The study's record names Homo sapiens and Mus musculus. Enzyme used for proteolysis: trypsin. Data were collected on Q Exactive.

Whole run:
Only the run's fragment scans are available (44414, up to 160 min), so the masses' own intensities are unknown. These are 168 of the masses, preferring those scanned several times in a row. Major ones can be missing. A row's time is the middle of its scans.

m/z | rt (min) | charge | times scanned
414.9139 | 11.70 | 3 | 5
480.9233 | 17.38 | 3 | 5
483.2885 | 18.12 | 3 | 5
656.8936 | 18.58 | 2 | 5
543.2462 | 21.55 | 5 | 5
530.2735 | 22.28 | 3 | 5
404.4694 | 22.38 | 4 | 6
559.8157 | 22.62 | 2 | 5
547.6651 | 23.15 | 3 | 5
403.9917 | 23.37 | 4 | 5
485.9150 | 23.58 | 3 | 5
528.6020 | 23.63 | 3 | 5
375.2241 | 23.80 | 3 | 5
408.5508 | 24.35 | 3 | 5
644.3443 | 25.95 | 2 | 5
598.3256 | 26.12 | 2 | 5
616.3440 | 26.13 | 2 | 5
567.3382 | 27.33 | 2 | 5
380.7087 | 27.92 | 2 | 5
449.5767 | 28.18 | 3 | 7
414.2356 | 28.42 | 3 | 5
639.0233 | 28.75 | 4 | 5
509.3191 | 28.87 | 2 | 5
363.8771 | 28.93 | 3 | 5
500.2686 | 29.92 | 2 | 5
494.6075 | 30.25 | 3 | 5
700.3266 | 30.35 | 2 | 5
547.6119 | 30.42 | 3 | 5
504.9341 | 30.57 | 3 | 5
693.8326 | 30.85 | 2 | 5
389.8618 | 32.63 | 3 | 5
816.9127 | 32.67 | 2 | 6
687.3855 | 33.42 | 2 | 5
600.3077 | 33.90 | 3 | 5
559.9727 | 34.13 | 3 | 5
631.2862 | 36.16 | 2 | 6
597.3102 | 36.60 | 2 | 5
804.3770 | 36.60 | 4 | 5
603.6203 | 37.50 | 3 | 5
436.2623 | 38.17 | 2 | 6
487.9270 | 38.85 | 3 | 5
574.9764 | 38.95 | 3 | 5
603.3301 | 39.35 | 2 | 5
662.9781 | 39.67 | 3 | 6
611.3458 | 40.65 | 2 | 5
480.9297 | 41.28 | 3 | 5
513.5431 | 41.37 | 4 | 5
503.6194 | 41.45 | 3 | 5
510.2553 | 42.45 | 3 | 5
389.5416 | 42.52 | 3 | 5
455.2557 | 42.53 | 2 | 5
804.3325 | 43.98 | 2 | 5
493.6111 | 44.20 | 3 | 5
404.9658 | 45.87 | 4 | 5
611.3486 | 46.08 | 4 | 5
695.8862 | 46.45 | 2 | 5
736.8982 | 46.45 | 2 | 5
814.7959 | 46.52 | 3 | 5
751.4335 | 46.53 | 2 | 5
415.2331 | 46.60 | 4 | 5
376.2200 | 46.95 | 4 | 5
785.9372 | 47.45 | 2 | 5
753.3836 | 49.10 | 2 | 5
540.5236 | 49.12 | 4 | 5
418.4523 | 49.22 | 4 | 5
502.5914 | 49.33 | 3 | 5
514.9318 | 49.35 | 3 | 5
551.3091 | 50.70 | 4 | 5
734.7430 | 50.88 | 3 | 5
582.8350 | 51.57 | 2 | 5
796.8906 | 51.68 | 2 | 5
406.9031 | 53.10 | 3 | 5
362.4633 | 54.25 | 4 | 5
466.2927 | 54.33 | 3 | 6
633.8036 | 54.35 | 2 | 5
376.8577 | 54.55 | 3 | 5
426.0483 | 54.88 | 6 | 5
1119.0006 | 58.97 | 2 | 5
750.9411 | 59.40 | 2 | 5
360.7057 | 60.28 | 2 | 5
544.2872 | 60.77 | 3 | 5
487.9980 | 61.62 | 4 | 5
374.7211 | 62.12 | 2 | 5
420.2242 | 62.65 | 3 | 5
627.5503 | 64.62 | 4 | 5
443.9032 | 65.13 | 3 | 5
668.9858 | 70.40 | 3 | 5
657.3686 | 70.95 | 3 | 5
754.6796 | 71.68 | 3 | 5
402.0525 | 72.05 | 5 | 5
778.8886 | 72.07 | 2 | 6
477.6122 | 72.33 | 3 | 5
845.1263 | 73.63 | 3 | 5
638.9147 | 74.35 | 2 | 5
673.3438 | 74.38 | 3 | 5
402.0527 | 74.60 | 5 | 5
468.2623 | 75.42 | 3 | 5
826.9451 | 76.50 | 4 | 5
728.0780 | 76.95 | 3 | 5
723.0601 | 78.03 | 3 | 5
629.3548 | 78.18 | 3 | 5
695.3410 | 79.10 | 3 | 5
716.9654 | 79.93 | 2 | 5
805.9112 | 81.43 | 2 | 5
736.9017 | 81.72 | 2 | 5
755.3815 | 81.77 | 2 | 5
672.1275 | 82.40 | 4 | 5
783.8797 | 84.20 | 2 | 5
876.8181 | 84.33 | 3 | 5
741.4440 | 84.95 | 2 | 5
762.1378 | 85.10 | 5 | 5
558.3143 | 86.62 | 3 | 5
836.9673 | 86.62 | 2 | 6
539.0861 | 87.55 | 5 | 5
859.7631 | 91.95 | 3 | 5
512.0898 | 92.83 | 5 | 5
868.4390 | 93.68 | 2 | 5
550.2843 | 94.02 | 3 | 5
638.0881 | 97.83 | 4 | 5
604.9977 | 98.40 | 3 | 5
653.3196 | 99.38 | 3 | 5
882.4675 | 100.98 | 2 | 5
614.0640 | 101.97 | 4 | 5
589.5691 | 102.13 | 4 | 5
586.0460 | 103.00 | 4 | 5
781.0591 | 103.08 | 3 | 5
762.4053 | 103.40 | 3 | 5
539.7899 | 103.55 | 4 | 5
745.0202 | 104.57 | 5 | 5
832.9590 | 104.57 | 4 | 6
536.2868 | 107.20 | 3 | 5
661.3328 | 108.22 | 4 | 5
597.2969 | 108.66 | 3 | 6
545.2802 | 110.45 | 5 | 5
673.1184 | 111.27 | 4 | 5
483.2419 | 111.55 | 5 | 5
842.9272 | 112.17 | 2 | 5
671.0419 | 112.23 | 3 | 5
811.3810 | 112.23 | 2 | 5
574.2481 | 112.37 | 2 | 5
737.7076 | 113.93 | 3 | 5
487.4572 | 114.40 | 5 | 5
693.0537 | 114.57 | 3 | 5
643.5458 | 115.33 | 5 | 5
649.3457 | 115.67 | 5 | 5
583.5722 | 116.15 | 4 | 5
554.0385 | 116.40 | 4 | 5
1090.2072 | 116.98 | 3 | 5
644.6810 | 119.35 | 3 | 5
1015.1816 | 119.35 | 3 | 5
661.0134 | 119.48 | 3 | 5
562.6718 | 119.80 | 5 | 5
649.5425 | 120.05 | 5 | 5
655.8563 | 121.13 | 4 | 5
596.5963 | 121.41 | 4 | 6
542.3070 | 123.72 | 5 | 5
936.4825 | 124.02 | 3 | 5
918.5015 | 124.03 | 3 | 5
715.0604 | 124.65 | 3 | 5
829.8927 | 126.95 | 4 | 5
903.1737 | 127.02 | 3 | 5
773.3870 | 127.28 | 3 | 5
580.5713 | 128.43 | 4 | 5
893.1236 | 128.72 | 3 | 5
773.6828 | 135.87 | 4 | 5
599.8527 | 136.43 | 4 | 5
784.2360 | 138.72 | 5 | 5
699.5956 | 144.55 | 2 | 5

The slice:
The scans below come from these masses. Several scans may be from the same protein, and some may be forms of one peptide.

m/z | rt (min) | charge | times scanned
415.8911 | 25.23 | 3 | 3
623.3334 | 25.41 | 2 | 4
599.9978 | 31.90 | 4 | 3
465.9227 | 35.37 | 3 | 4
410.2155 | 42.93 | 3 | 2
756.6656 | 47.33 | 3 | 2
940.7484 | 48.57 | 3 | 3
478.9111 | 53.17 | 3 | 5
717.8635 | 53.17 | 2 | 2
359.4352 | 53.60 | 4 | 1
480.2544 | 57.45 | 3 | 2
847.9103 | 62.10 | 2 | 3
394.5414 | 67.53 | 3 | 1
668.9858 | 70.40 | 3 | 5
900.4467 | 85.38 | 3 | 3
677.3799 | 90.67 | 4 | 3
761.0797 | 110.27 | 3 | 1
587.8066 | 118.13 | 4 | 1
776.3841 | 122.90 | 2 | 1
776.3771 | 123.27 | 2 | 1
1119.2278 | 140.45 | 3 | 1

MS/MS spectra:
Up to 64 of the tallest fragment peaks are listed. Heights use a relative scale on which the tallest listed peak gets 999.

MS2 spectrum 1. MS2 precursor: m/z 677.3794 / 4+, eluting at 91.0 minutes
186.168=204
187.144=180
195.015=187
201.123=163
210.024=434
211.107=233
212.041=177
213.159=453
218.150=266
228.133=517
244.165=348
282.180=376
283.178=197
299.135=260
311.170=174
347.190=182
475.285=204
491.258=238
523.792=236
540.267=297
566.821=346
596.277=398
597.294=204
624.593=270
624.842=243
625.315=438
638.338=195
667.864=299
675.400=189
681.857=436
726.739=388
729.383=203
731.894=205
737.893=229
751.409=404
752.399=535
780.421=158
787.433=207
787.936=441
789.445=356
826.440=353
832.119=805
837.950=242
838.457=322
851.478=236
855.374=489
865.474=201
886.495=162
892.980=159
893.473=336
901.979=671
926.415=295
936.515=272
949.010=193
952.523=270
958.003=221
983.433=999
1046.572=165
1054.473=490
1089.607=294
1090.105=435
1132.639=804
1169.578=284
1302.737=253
Interpreted peaks:
832.119 → y25+++
1132.639 → y10
213.159 → b2
787.936 → b17++
1090.105 → y21++ isotope
726.739 → y21+++
789.445 → y7
566.821 → y10++
1089.607 → y21++
936.515 → y8
218.150 → y2
1302.737 → y12
787.433 → b24+++
475.285 → y4
283.178 → int. PGK
675.400 → y6
347.190 → y3
201.123 → y2-NH3
Rank 1: LVGGTTPGKGGQTHLGLPVFNTVKEAK
Assignment confidence: 90%
From: Succinate--CoA ligase [ADP/GDP-forming] subunit alpha, mitochondrial (SUCLG1, P53597)

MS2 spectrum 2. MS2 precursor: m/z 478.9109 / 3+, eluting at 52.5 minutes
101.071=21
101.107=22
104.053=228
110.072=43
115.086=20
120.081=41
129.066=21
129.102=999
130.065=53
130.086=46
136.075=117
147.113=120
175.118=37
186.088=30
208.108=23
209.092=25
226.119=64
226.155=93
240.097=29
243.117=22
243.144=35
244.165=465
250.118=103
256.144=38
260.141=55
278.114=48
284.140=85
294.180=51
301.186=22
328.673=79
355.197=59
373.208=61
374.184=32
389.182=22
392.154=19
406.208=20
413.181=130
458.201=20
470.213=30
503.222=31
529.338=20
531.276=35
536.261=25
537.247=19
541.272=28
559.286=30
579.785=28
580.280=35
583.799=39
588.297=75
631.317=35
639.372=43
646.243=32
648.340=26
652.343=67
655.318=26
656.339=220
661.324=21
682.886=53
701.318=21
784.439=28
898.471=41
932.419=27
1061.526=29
Interpreted peaks:
129.102 → y1-H2O
244.165 → y2
104.053 → imm. M
656.339 → y5
413.181 → int. PWE
147.113 → y1
136.075 → imm. Y
250.118 → int. NY-CO
226.155 → y2-H2O
284.140 → int. PW
328.673 → y5++
588.297 → y9++
652.343 → y10++
373.208 → y3
355.197 → y3-H2O
260.141 → b2
278.114 → int. NY
130.086 → y1-NH3
898.471 → y7
256.144 → int. PW-CO
531.276 → y8++
243.144 → int. KN
374.184 → b3
559.286 → y4
784.439 → y6
579.785 → y9-NH3++
541.272 → y4-H2O
101.107 → imm. K
243.117 → b2-NH3
406.208 → int. KNY
392.154 → int. NYN
537.247 → b4
Rank 1: MKNYNKPWEPK
Assignment confidence: 99%
From: ATP synthase F(0) complex subunit 8 (MT-ATP8, P03928)

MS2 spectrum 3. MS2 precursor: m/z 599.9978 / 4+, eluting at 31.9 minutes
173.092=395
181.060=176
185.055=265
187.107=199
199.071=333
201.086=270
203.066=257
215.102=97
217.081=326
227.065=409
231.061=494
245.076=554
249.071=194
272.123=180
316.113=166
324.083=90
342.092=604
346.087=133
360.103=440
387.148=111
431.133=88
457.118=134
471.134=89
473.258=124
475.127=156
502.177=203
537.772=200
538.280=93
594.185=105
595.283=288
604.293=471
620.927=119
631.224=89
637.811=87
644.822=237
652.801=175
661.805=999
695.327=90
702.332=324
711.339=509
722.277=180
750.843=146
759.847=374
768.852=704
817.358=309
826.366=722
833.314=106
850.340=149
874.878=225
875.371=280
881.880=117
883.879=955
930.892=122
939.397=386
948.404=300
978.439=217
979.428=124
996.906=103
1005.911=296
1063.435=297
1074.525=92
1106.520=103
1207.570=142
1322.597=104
Interpreted peaks:
661.805 → y11++
883.879 → y15++
826.366 → y14++
768.852 → y13++
245.076 → int. ED
711.339 → y12++
231.061 → y2-H2O
604.293 → y10++
360.103 → y3-H2O
227.065 → int. ED-H2O
173.092 → int. AE-CO
939.397 → y16-H2O++
759.847 → y13-H2O++
199.071 → int. DT-H2O
217.081 → int. DT
702.332 → y12-H2O++
817.358 → y14-H2O++
948.404 → y16++
1063.435 → y18++
1005.911 → y17++
595.283 → y10-H2O++
875.371 → y15-NH3++
201.086 → int. AE
874.878 → y15-H2O++
978.439 → y8
502.177 → b5
187.107 → int. DV-CO
249.071 → y2
272.123 → b3
722.277 → y6
652.801 → y11-H2O++
316.113 → int. AED
475.127 → y4-H2O
850.340 → y7
1207.570 → y10
346.087 → int. DDD
387.148 → b4
833.314 → y7-NH3
594.185 → y5
1322.597 → y11
1106.520 → y9
996.906 → y17-H2O++
215.102 → int. DV
631.224 → b6
Rank 1: AAEDDEDDDVDTKKQKTDEDD
Assignment confidence: 99%
From: Prothymosin alpha (PTMA, P06454)

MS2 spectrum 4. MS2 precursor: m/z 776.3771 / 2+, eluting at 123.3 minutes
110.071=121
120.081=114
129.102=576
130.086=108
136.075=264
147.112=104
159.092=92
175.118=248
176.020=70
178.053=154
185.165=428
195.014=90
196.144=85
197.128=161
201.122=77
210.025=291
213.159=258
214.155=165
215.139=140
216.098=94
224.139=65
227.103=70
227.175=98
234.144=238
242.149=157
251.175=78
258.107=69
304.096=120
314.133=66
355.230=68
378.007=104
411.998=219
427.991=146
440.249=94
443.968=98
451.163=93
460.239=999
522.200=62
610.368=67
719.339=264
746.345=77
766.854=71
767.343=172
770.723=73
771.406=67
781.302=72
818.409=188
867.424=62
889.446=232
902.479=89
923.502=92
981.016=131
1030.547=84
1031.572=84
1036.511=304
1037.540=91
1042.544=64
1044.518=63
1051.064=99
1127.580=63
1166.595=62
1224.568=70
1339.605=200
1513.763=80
Interpreted peaks:
460.239 → y4
129.102 → y1-H2O
185.165 → a2
1036.511 → y10
719.339 → y7
213.159 → b2
234.144 → y2
889.446 → y9
1339.605 → y13
818.409 → y8
304.096 → int. DGM
120.081 → imm. F
130.086 → y1-NH3
147.112 → y1
451.163 → int. DGMF
1224.568 → y12
314.133 → int. PES
Rank 1: IVDGMFAVCGVPESK
Assignment confidence: 99%
From: Histidine--tRNA ligase, mitochondrial (HARS2, P49590)

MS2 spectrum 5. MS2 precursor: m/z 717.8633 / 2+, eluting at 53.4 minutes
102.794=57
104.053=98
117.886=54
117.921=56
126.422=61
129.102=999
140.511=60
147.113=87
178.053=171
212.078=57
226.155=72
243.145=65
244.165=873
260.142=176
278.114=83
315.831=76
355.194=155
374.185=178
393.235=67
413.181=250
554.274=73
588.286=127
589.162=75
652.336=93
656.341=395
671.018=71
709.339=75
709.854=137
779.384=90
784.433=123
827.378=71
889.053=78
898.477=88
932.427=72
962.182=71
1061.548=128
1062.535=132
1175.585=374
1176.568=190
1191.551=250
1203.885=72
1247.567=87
Same neutral mass as scan 2, in a different charge state. Recurring here: that scan's b3, y1, y2, y5, y6, y7, y9++ and y10++.
Interpreted peaks:
129.102 → y1-H2O
244.165 → y2
656.341 → y5
1175.585 → y9
1191.551 → b9
413.181 → int. PWE
374.185 → b3
260.142 → b2
355.194 → y3-H2O
1061.548 → y8
588.286 → y9++
784.433 → y6
104.053 → imm. M
652.336 → y10++
779.384 → b6
898.477 → y7
147.113 → y1
278.114 → int. NY
709.339 → precursor-NH3++
226.155 → y2-H2O
243.145 → int. KN
Rank 1: MKNYNKPWEPK
Assignment confidence: 99%
From: ATP synthase F(0) complex subunit 8 (MT-ATP8, P03928)

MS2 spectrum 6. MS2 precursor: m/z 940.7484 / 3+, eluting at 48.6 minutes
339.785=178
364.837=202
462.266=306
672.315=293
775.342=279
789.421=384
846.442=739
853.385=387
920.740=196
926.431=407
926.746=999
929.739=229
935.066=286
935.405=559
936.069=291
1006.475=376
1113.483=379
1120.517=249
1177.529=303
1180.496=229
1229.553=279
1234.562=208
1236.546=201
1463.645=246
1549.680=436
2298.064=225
Interpreted peaks:
846.442 → y10
1549.680 → y20
853.385 → b7
789.421 → y9
1006.475 → y11
462.266 → y4
1177.529 → y14
672.315 → b6-H2O
775.342 → y20++
1120.517 → y13
1234.562 → y15
Rank 1: YSSSKHYSSSRSGGGGGGGGC[Carbamidomethyl]GGGGGVSSLR isolated at M+1
Assignment confidence: 90%
From: Keratin, type I cytoskeletal 10 (KRT10, P13645) (or a close relative), a common contaminant

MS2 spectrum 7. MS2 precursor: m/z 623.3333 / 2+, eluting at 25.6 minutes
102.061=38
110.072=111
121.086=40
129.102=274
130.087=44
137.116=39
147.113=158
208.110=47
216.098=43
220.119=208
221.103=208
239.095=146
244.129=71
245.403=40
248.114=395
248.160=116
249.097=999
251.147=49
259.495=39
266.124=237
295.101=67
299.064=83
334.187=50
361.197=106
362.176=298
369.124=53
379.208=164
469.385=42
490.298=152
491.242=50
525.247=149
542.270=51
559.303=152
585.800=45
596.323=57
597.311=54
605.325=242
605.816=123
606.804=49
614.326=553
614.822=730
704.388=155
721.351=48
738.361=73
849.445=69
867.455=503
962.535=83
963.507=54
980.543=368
Interpreted peaks:
249.097 → b2-NH3
614.822 → precursor-NH3++
614.326 → precursor-H2O++
867.455 → y7
248.114 → b2-H2O
980.543 → y8
129.102 → y1-H2O
605.325 → y5
266.124 → b2
379.208 → b3
147.113 → y1
704.388 → y6
490.298 → y4
559.303 → y9++
525.247 → b4-NH3
248.160 → y2
110.072 → imm. H
361.197 → b3-H2O
962.535 → y8-H2O
738.361 → b6-H2O
244.129 → int. DK
849.445 → y7-H2O
963.507 → y8-NH3
542.270 → b4
491.242 → b8-NH3++
130.087 → y1-NH3
216.098 → int. NT
Rank 1: QHLYVDKNTK
Assignment confidence: 99%
From: Succinate--CoA ligase [ADP/GDP-forming] subunit alpha, mitochondrial (SUCLG1, P53597)

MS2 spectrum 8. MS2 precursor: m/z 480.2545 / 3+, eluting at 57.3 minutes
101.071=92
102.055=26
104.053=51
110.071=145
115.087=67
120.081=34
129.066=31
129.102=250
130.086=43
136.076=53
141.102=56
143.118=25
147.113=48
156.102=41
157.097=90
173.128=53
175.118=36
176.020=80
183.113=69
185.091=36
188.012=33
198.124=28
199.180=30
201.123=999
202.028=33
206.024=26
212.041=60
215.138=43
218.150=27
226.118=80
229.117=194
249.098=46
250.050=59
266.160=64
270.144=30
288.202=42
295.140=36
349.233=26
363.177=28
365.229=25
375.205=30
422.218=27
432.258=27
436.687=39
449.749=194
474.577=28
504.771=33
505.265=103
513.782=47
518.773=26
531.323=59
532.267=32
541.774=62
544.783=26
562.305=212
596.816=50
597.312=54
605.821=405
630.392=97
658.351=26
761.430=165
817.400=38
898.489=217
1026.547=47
Interpreted peaks:
201.123 → a2
605.821 → y10++
129.102 → y1-H2O
898.489 → y7
562.305 → y9++
229.117 → b2
449.749 → y7++
761.430 → y6
110.071 → imm. H
505.265 → y8-NH3++
630.392 → y5
101.071 → imm. Q
157.097 → int. SP-CO
226.118 → int. PQ
531.323 → y4
597.312 → y10-NH3++
104.053 → imm. M
596.816 → y10-H2O++
147.113 → y1
1026.547 → y8
513.782 → y8++
130.086 → y1-NH3
185.091 → int. SP
504.771 → y8-H2O++
375.205 → y9+++
363.177 → int. PQH
474.577 → precursor-NH3+++
198.124 → int. PQ-CO
432.258 → y3
102.055 → imm. E
Rank 1: DLSPQHMVVREK
Assignment confidence: 99%
From: Histidine--tRNA ligase, mitochondrial (HARS2, P49590)

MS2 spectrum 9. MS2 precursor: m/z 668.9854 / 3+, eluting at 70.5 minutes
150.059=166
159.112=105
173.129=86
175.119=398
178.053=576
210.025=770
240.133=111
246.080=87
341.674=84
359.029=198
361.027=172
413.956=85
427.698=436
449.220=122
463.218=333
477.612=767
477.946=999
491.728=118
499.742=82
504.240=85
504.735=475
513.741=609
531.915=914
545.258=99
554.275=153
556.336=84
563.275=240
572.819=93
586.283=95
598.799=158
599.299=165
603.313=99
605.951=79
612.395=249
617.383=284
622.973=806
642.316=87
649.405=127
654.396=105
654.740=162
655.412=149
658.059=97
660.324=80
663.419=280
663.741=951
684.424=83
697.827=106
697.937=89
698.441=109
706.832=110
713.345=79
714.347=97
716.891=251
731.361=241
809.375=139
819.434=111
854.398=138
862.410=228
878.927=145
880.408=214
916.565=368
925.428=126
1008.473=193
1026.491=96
Interpreted peaks:
513.741 → b10++
504.735 → b10-H2O++
427.698 → b8++
463.218 → b9++
563.275 → b11++
862.410 → y8-H2O
880.408 → y8
1008.473 → b10-H2O
150.059 → y1
599.299 → b12++ isotope
598.799 → b12++
554.275 → b11-H2O++
878.927 → b17++
809.375 → y7
854.398 → b8
925.428 → b9
706.832 → b14++
697.827 → y14++
642.316 → b13++
341.674 → b6++
Rank 1: HYRGPAGDATVASEKESVM
Assignment confidence: 99%
From: Neutral amino acid transporter B(0) (SLC1A5, Q15758)

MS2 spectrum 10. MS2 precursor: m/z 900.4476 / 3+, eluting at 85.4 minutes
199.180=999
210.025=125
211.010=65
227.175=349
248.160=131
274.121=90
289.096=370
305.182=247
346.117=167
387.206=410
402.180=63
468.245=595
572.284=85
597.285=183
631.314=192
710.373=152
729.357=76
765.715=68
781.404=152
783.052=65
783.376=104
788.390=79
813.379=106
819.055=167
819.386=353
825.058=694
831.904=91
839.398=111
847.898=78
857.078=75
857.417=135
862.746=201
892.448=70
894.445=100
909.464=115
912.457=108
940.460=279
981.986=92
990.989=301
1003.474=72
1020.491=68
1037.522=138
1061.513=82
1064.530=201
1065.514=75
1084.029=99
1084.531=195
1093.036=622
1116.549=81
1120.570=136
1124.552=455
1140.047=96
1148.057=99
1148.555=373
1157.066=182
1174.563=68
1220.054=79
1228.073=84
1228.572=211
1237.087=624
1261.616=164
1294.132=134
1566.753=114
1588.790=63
Interpreted peaks:
199.180 → a2
825.058 → y22+++
1237.087 → y22++
1093.036 → y20++
468.245 → y4
1124.552 → y10
387.206 → b3
1148.555 → y21-NH3++
289.096 → int. C[Carbamidomethyl]Q
227.175 → b2
990.989 → y18++
940.460 → y17++
305.182 → y3
1228.572 → y22-NH3++
862.746 → y23+++
1064.530 → y19++
1084.531 → y20-NH3++
631.314 → y11++
597.285 → y5
1157.066 → y21++
346.117 → int. C[Carbamidomethyl]QG
1261.616 → y11
710.373 → y6
781.404 → y7
1037.522 → y9
248.160 → y2
909.464 → y8
1566.753 → y14
839.398 → y15-NH3++
894.445 → precursor-H2O+++
1084.029 → y20-H2O++
1148.057 → y21-H2O++
981.986 → y18-H2O++
831.904 → b15++
274.121 → int. IC[Carbamidomethyl]
572.284 → b5
1228.073 → y22-H2O++
1116.549 → b20++
788.390 → b14++
847.898 → y15++
892.448 → y8-NH3
1020.491 → y9-NH3
402.180 → int. IC[Carbamidomethyl]Q
Rank 1: IIC[Carbamidomethyl]QGFTGKQGTFHSQQALEYGTK
Assignment confidence: 99%
From: Succinate--CoA ligase [ADP/GDP-forming] subunit alpha, mitochondrial (SUCLG1, P53597)

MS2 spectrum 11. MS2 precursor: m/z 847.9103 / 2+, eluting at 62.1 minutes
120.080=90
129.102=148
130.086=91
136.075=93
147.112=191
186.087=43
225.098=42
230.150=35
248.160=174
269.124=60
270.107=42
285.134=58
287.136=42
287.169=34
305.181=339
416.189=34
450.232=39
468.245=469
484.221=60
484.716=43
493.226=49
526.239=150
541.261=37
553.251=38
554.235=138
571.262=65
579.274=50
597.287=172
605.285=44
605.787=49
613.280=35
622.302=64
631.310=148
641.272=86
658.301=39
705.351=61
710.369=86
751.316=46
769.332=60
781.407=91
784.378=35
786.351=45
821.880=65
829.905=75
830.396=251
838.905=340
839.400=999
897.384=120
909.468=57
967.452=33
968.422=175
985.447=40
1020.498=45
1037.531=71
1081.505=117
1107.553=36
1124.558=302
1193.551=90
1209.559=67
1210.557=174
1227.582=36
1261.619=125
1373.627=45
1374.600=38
Against scan 10, this peptide measures about 1004.51 Da lighter. The peaks in common include scan 10's y5, y6, y7, y8, y9, y10, y11 and y11++.
Interpreted peaks:
839.400 → precursor-NH3++
468.245 → y4
838.905 → precursor-H2O++
305.181 → y3
1124.558 → y10
147.112 → y1
968.422 → b9-NH3
248.160 → y2
1210.557 → b11-NH3
597.287 → y5
129.102 → y1-H2O
631.310 → y11++
554.235 → b5-NH3
1261.619 → y11
897.384 → b8-NH3
1081.505 → b10-NH3
136.075 → imm. Y
130.086 → y1-NH3
781.407 → y7
120.080 → imm. F
641.272 → b6-NH3
710.369 → y6
1037.531 → y9
1209.559 → b11-H2O
571.262 → b5
622.302 → y11-H2O++
484.221 → b9-H2O++
769.332 → b7-NH3
269.124 → b3-H2O
285.134 → int. FH
909.468 → y8
579.274 → y5-H2O
605.787 → b11-H2O++ isotope
493.226 → b9++
786.351 → b7
1020.498 → y9-NH3
605.285 → b11-H2O++
484.716 → b9-NH3++
186.087 → b2
270.107 → b3-NH3
225.098 → int. HS
287.136 → b3
985.447 → b9
658.301 → b6
450.232 → y4-H2O
553.251 → b5-H2O
541.261 → b10-NH3++
1227.582 → b11
230.150 → y2-H2O
287.169 → y3-H2O
416.189 → b4-H2O
Rank 1: QGTFHSQQALEYGTK
Assignment confidence: 99%
From: Succinate--CoA ligase [ADP/GDP-forming] subunit alpha, mitochondrial (SUCLG1, P53597)

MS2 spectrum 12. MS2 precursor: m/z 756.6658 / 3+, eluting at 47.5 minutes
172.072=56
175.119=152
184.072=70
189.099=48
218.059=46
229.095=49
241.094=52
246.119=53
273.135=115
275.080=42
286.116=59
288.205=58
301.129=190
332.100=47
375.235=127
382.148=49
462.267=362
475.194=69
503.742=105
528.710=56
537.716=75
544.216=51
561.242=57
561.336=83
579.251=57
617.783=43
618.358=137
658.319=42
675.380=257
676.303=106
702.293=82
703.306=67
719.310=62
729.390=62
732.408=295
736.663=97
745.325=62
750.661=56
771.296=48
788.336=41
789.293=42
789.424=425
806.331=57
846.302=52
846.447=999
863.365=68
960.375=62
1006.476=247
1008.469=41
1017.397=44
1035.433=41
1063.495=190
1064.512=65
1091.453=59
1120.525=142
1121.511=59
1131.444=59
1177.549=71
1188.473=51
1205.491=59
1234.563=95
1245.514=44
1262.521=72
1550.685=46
Interpreted peaks:
846.447 → y10
789.424 → y9
462.267 → y4
732.408 → y8
675.380 → y7
1006.476 → y11
1063.495 → y12
301.129 → b2
175.119 → y1
1120.525 → y13
618.358 → y6
375.235 → y3
273.135 → a2
503.742 → y11++
1234.563 → y15
561.336 → y5
702.293 → b6-NH3
537.716 → b12-NH3++
1262.521 → b15
1177.549 → y14
475.194 → b4
863.365 → b8
719.310 → b6
960.375 → b10-NH3
1091.453 → b12
1131.444 → b13-NH3
1205.491 → b14
288.205 → y2
750.661 → precursor-H2O+++
172.072 → int. GGG
544.216 → b5-H2O
1188.473 → b14-NH3
229.095 → b4-H2O++
332.100 → int. GGGC[Carbamidomethyl]
218.059 → int. GC[Carbamidomethyl]
1017.397 → b11-NH3
617.783 → y15++
275.080 → int. GGC[Carbamidomethyl]
788.336 → b7-H2O
Rank 1: HYSSSR[Deamidated]SGGGGGGGGC[Carbamidomethyl]GGGGGVSSLR
Assignment confidence: 90%
From: Keratin, type I cytoskeletal 10 (KRT10, P13645) (or a close relative), a common contaminant

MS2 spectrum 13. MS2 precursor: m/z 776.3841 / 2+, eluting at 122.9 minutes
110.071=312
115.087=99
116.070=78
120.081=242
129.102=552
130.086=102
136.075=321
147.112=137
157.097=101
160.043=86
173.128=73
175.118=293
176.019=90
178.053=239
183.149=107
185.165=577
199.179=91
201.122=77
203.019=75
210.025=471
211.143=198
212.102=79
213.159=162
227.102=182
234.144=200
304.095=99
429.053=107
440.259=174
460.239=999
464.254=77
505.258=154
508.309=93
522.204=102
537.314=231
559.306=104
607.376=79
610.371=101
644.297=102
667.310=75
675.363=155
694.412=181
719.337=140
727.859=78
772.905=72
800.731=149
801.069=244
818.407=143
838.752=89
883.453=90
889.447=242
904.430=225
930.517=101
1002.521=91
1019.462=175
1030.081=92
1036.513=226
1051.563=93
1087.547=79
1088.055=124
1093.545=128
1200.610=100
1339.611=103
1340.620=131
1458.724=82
Same precursor as scan 4 and at about the same time. Shared peaks include scan 4's y1, y2, y4, y7, y8, y9, y10 and y13.
Interpreted peaks:
460.239 → y4
185.165 → a2
129.102 → y1-H2O
889.447 → y9
120.081 → imm. F
1036.513 → y10
234.144 → y2
213.159 → b2
818.407 → y8
719.337 → y7
147.112 → y1
1340.620 → y13 isotope
559.306 → y5
1339.611 → y13
130.086 → y1-NH3
304.095 → int. DGM
Rank 1: IVDGMFAVCGVPESK
Assignment confidence: 99%
From: Histidine--tRNA ligase, mitochondrial (HARS2, P49590)

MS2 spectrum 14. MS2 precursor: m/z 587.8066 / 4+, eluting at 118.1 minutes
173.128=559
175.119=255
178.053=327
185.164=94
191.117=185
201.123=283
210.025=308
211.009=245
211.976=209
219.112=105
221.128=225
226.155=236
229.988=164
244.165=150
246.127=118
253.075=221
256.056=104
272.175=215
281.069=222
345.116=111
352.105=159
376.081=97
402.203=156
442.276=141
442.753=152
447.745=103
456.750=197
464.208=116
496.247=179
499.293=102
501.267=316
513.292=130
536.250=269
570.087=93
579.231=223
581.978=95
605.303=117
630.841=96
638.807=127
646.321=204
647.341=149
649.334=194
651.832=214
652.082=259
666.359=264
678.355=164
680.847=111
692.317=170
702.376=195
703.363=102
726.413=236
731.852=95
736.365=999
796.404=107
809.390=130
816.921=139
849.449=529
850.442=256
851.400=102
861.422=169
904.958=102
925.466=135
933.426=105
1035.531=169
Interpreted peaks: -
Rank 1: no peptide assigned
A peptide near this m/z would explain some peaks: KGTDVPKWISIMTER/3 at m/z 587.65, with y1 175.119, b5 501.267, y4 536.250, y5 649.334, b7 726.413, y6 736.365, y7 849.449, y8 1035.531

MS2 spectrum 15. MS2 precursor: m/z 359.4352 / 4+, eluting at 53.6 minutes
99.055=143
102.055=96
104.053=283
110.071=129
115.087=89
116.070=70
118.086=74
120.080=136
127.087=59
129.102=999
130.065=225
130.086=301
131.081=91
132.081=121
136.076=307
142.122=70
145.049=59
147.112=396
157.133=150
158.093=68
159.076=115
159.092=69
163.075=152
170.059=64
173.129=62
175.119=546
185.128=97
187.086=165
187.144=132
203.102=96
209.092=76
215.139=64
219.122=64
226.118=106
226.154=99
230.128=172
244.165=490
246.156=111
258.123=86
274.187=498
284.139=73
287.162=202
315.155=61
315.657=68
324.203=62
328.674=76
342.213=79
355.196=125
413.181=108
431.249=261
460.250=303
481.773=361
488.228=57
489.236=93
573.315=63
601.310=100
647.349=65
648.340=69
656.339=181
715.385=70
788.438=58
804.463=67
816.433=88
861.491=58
The same neutral mass as scan 5, in a different charge state and at about the same time. Shared peaks include scan 5's y1, y2 and y5.
Interpreted peaks:
129.102 → y1-H2O
244.165 → y2
147.112 → y1
136.076 → imm. Y
130.086 → y1-NH3
104.053 → imm. M
656.339 → y5
355.196 → y3-H2O
413.181 → int. PWE
226.154 → y2-H2O
102.055 → imm. E
328.674 → y5++
159.092 → imm. W
Rank 1: MKNYNKPWEPK
Assignment confidence: 90%
From: ATP synthase F(0) complex subunit 8 (MT-ATP8, P03928)

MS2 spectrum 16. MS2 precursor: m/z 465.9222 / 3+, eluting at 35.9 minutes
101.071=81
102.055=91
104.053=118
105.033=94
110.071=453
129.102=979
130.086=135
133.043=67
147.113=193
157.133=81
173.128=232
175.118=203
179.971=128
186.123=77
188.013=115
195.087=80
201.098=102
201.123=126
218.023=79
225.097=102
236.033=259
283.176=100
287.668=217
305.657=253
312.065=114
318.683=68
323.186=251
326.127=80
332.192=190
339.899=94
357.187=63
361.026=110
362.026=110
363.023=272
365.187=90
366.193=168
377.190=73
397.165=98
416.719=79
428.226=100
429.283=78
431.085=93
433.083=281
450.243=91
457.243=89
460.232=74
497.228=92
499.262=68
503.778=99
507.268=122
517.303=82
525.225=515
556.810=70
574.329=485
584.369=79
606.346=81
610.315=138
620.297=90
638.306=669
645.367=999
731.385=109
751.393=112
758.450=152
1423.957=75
Interpreted peaks:
645.367 → y8
129.102 → y1-H2O
638.306 → b7
525.225 → b6
574.329 → y7
110.071 → imm. H
323.186 → y8++
287.668 → y7++
147.113 → y1
332.192 → y4
758.450 → y9
610.315 → a7
130.086 → y1-NH3
201.123 → y2-NH3
104.053 → imm. M
751.393 → b8
397.165 → b4
497.228 → a6
620.297 → b7-H2O
517.303 → y6
326.127 → b3
195.087 → int. GH
186.123 → int. GK
Rank 1: MGHAGAIIAGGKGGAK
Assignment confidence: 99%
From: Succinate--CoA ligase [ADP/GDP-forming] subunit alpha, mitochondrial (SUCLG1, P53597)

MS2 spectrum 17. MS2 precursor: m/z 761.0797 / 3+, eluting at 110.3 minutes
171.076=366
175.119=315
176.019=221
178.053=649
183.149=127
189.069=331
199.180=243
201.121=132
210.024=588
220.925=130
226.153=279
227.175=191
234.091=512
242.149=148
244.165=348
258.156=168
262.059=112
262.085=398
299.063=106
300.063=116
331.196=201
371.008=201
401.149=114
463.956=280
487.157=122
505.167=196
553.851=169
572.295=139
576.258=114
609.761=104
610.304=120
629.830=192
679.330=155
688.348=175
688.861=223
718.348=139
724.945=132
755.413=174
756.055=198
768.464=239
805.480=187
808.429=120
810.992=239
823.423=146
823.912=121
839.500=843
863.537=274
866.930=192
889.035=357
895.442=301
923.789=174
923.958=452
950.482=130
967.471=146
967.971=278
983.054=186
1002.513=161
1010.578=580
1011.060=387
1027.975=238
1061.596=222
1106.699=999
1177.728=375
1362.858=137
Interpreted peaks:
1106.699 → y11
839.500 → y18++
1010.578 → y22++
234.091 → a2
262.085 → b2
1177.728 → y12
889.035 → y19++
244.165 → y2
226.153 → y2-H2O
863.537 → y9-H2O
810.992 → y17++
768.464 → y8
331.196 → y3
505.167 → b5
755.413 → precursor-NH3+++
553.851 → y11++
242.149 → y5-H2O++
724.945 → y15++
487.157 → b5-H2O
Rank 1: C[Carbamidomethyl]TGGEVGATSALAPKIGPLGLSPK
Assignment confidence: 90%
From: Large ribosomal subunit protein uL11 (RPL12, P30050)

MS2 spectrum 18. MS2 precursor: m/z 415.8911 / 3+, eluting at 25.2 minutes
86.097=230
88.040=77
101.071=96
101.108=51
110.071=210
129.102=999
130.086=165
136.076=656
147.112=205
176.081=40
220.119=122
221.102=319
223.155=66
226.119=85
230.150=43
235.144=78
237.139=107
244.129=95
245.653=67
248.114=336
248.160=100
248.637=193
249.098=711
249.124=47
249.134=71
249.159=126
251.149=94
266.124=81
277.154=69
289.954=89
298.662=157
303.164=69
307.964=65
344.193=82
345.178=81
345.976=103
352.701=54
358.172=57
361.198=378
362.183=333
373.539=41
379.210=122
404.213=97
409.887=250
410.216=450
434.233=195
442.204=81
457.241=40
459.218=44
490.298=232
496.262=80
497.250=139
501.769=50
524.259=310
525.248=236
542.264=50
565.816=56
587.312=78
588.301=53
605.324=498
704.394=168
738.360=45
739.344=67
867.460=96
The same neutral mass as scan 7, in a different charge state and at about the same time. Recurring here: scan 7's b2, b3, y1, y2, y4, y5, y6 and y7.
Interpreted peaks:
129.102 → y1-H2O
249.098 → b2-NH3
136.076 → imm. Y
605.324 → y5
410.216 → precursor-NH3+++
361.198 → b3-H2O
248.114 → b2-H2O
362.183 → b3-NH3
524.259 → b4-H2O
409.887 → precursor-H2O+++
525.248 → b4-NH3
490.298 → y4
86.097 → imm. L/I
110.071 → imm. H
147.112 → y1
434.233 → y7++
704.394 → y6
130.086 → y1-NH3
249.159 → int. LY-CO
379.210 → b3
237.139 → y4-NH3++
248.160 → y2
867.460 → y7
101.071 → a1
244.129 → int. DK
251.149 → int. HL
344.193 → y3-H2O
345.178 → y3-NH3
266.124 → b2
587.312 → y5-H2O
88.040 → imm. D
277.154 → int. LY
303.164 → y5++
245.653 → y4++
739.344 → b6-NH3
223.155 → int. HL-CO
358.172 → int. DKN
352.701 → y6++
588.301 → y5-NH3
101.108 → imm. K
738.360 → b6-H2O
459.218 → int. DKNT
230.150 → y2-H2O
457.241 → int. VDKN
Rank 1: QHLYVDKNTK
Assignment confidence: 99%
From: Succinate--CoA ligase [ADP/GDP-forming] subunit alpha, mitochondrial (SUCLG1, P53597)

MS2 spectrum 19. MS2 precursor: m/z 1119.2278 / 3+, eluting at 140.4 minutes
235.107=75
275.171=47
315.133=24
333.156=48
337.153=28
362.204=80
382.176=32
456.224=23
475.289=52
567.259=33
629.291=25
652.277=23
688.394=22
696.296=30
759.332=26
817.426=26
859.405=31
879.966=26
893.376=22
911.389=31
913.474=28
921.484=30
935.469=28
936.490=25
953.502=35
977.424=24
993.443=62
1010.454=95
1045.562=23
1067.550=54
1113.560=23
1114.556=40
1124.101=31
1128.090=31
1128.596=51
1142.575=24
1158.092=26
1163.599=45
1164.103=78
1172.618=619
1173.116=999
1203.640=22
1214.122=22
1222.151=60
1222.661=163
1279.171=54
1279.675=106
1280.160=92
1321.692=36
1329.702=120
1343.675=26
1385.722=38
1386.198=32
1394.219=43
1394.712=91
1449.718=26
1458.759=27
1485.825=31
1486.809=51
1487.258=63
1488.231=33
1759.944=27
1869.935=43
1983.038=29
Interpreted peaks:
1173.116 → y22++ isotope
1172.618 → y22++
1222.661 → y23++ isotope
1329.702 → y25++
1279.675 → y24++ isotope
1010.454 → b9
1394.712 → y26++ isotope
362.204 → y4
1164.103 → y22-NH3++
235.107 → b2
993.443 → b9-NH3
1222.151 → y23++
1279.171 → y24++
1067.550 → y20++
475.289 → y5
333.156 → int. FGQ
275.171 → y3
1163.599 → y22-H2O++
1394.219 → y26++
1385.722 → y26-NH3++
953.502 → y18++
567.259 → b5
1488.231 → b27-NH3++
382.176 → b3
1124.101 → y21++
1485.825 → y14
911.389 → b8
696.296 → b6
1449.718 → y27-NH3++
817.426 → y8
879.966 → y17++
688.394 → y7
893.376 → b8-H2O
Rank 1: YAFGQETNVPLNNFSADQVTRALENVLSGKA isolated at M+2
Assignment confidence: 98%
From: NADH dehydrogenase [ubiquinone] 1 alpha subcomplex subunit 2 (NDUFA2, O43678)

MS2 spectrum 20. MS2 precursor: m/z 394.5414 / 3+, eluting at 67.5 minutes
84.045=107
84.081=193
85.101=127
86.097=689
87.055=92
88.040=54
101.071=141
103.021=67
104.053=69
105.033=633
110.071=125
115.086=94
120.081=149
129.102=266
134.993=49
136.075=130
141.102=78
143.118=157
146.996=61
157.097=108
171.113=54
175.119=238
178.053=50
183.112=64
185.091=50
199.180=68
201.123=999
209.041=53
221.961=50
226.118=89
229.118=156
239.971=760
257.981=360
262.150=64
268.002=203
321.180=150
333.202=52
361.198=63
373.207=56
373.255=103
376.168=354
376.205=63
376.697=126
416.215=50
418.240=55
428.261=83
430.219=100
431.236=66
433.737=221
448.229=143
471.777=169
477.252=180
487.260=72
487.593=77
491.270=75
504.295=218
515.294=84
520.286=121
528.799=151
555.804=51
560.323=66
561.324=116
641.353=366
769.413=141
Relative to scan 8, the neutral mass is about 257.14 Da lighter. The peaks in common include that scan's b2. Moved by the same mass, divided by the ion's charge: scan 8's y3 to 175.119 (y1 here), y5 to 373.255 (y3 here), y6 to 504.295 (y4 here), y7 to 641.353 (y5 here), y7++ to 321.180 (y5++ here).
Interpreted peaks:
201.123 → a2
86.097 → imm. L/I
641.353 → y5
175.119 → y1
433.737 → y7++
504.295 → y4
477.252 → y8++
229.118 → b2
321.180 → y5++
101.071 → imm. Q
769.413 → y6
376.697 → y6-NH3++
110.071 → imm. H
84.045 → imm. Q-NH3
373.255 → y3
104.053 → imm. M
88.040 → a1
Rank 1: DLSPQHMVVR
Assignment confidence: 99%
From: Histidine--tRNA ligase, mitochondrial (HARS2, P49590)

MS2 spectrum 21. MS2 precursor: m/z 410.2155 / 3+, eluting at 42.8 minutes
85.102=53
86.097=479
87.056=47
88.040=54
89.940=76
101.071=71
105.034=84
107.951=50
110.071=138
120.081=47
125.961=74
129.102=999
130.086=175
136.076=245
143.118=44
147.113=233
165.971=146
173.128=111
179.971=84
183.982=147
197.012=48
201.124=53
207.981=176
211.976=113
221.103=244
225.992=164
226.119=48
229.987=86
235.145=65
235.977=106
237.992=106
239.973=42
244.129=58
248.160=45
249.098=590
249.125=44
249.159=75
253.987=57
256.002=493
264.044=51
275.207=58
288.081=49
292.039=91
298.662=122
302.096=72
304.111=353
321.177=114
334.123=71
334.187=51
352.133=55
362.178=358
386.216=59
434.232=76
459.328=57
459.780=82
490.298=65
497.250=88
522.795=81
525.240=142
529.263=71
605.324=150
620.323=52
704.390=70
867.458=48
Against scan 18, this peptide measures about 17.03 Da lighter. Shared peaks include that scan's y1, y2, y4, y5, y6, y7 and y7++. Shifted by that mass: scan 18's b2 to 249.098, b3 to 362.178.
Interpreted peaks:
129.102 → y1-H2O
249.098 → b2
86.097 → imm. L/I
362.178 → b3
136.076 → imm. Y
221.103 → a2
147.113 → y1
130.086 → y1-NH3
605.324 → y5
525.240 → b4
110.071 → imm. H
497.250 → a4
434.232 → y7++
101.071 → imm. Q
704.390 → y6
490.298 → y4
88.040 → imm. D
334.187 → a3
867.458 → y7
87.056 → imm. N
248.160 → y2
Rank 1: [Gln->pyro-Glu]-QHLYVDKNTK
Assignment confidence: 99%
From: Succinate--CoA ligase [ADP/GDP-forming] subunit alpha, mitochondrial (SUCLG1, P53597)

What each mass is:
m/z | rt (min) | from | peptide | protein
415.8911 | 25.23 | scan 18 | QHLYVDKNTK | SUCLG1
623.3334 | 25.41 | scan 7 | QHLYVDKNTK | SUCLG1
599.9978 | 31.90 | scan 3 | AAEDDEDDDVDTKKQKTDEDD | PTMA
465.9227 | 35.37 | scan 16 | MGHAGAIIAGGKGGAK | SUCLG1
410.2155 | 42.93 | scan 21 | [Gln->pyro-Glu]-QHLYVDKNTK | SUCLG1
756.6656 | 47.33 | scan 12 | HYSSSR[Deamidated]SGGGGGGGGC[Carbamidomethyl]GGGGGVSSLR | KRT10 (or a close relative), a contaminant
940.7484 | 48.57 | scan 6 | YSSSKHYSSSRSGGGGGGGGC[Carbamidomethyl]GGGGGVSSLR isolated at M+1 | KRT10 (or a close relative), a contaminant
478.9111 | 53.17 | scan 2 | MKNYNKPWEPK | MT-ATP8
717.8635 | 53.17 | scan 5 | MKNYNKPWEPK | MT-ATP8
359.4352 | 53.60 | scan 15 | MKNYNKPWEPK | MT-ATP8
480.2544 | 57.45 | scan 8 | DLSPQHMVVREK | HARS2
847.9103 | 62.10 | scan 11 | QGTFHSQQALEYGTK | SUCLG1
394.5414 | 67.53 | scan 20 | DLSPQHMVVR | HARS2
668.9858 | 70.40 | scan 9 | HYRGPAGDATVASEKESVM | SLC1A5
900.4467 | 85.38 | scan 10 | IIC[Carbamidomethyl]QGFTGKQGTFHSQQALEYGTK | SUCLG1
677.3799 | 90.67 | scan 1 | LVGGTTPGKGGQTHLGLPVFNTVKEAK | SUCLG1
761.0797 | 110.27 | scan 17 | C[Carbamidomethyl]TGGEVGATSALAPKIGPLGLSPK | RPL12
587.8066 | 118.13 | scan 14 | no label | -
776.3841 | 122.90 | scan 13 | IVDGMFAVCGVPESK | HARS2
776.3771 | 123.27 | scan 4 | IVDGMFAVCGVPESK | HARS2
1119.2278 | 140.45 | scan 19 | YAFGQETNVPLNNFSADQVTRALENVLSGKA isolated at M+2 | NDUFA2

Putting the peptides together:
- Scans 1, 7, 10, 11, 16, 18 and 21: 5 peptides of Succinate--CoA ligase [ADP/GDP-forming] subunit alpha, mitochondrial (SUCLG1, P53597). These scans cover residues 48-108 and 297-312 of its 346 residues.
- Scans 4, 8, 13 and 20: 3 peptides of Histidine--tRNA ligase, mitochondrial (HARS2, P49590). These scans cover residues 65-76 and 217-231 of its 506 residues.
- Scans 6 and 12: 2 peptides of Keratin, type I cytoskeletal 10 (KRT10, P13645), a common contaminant. These scans cover residues 5-35 of its 584 residues.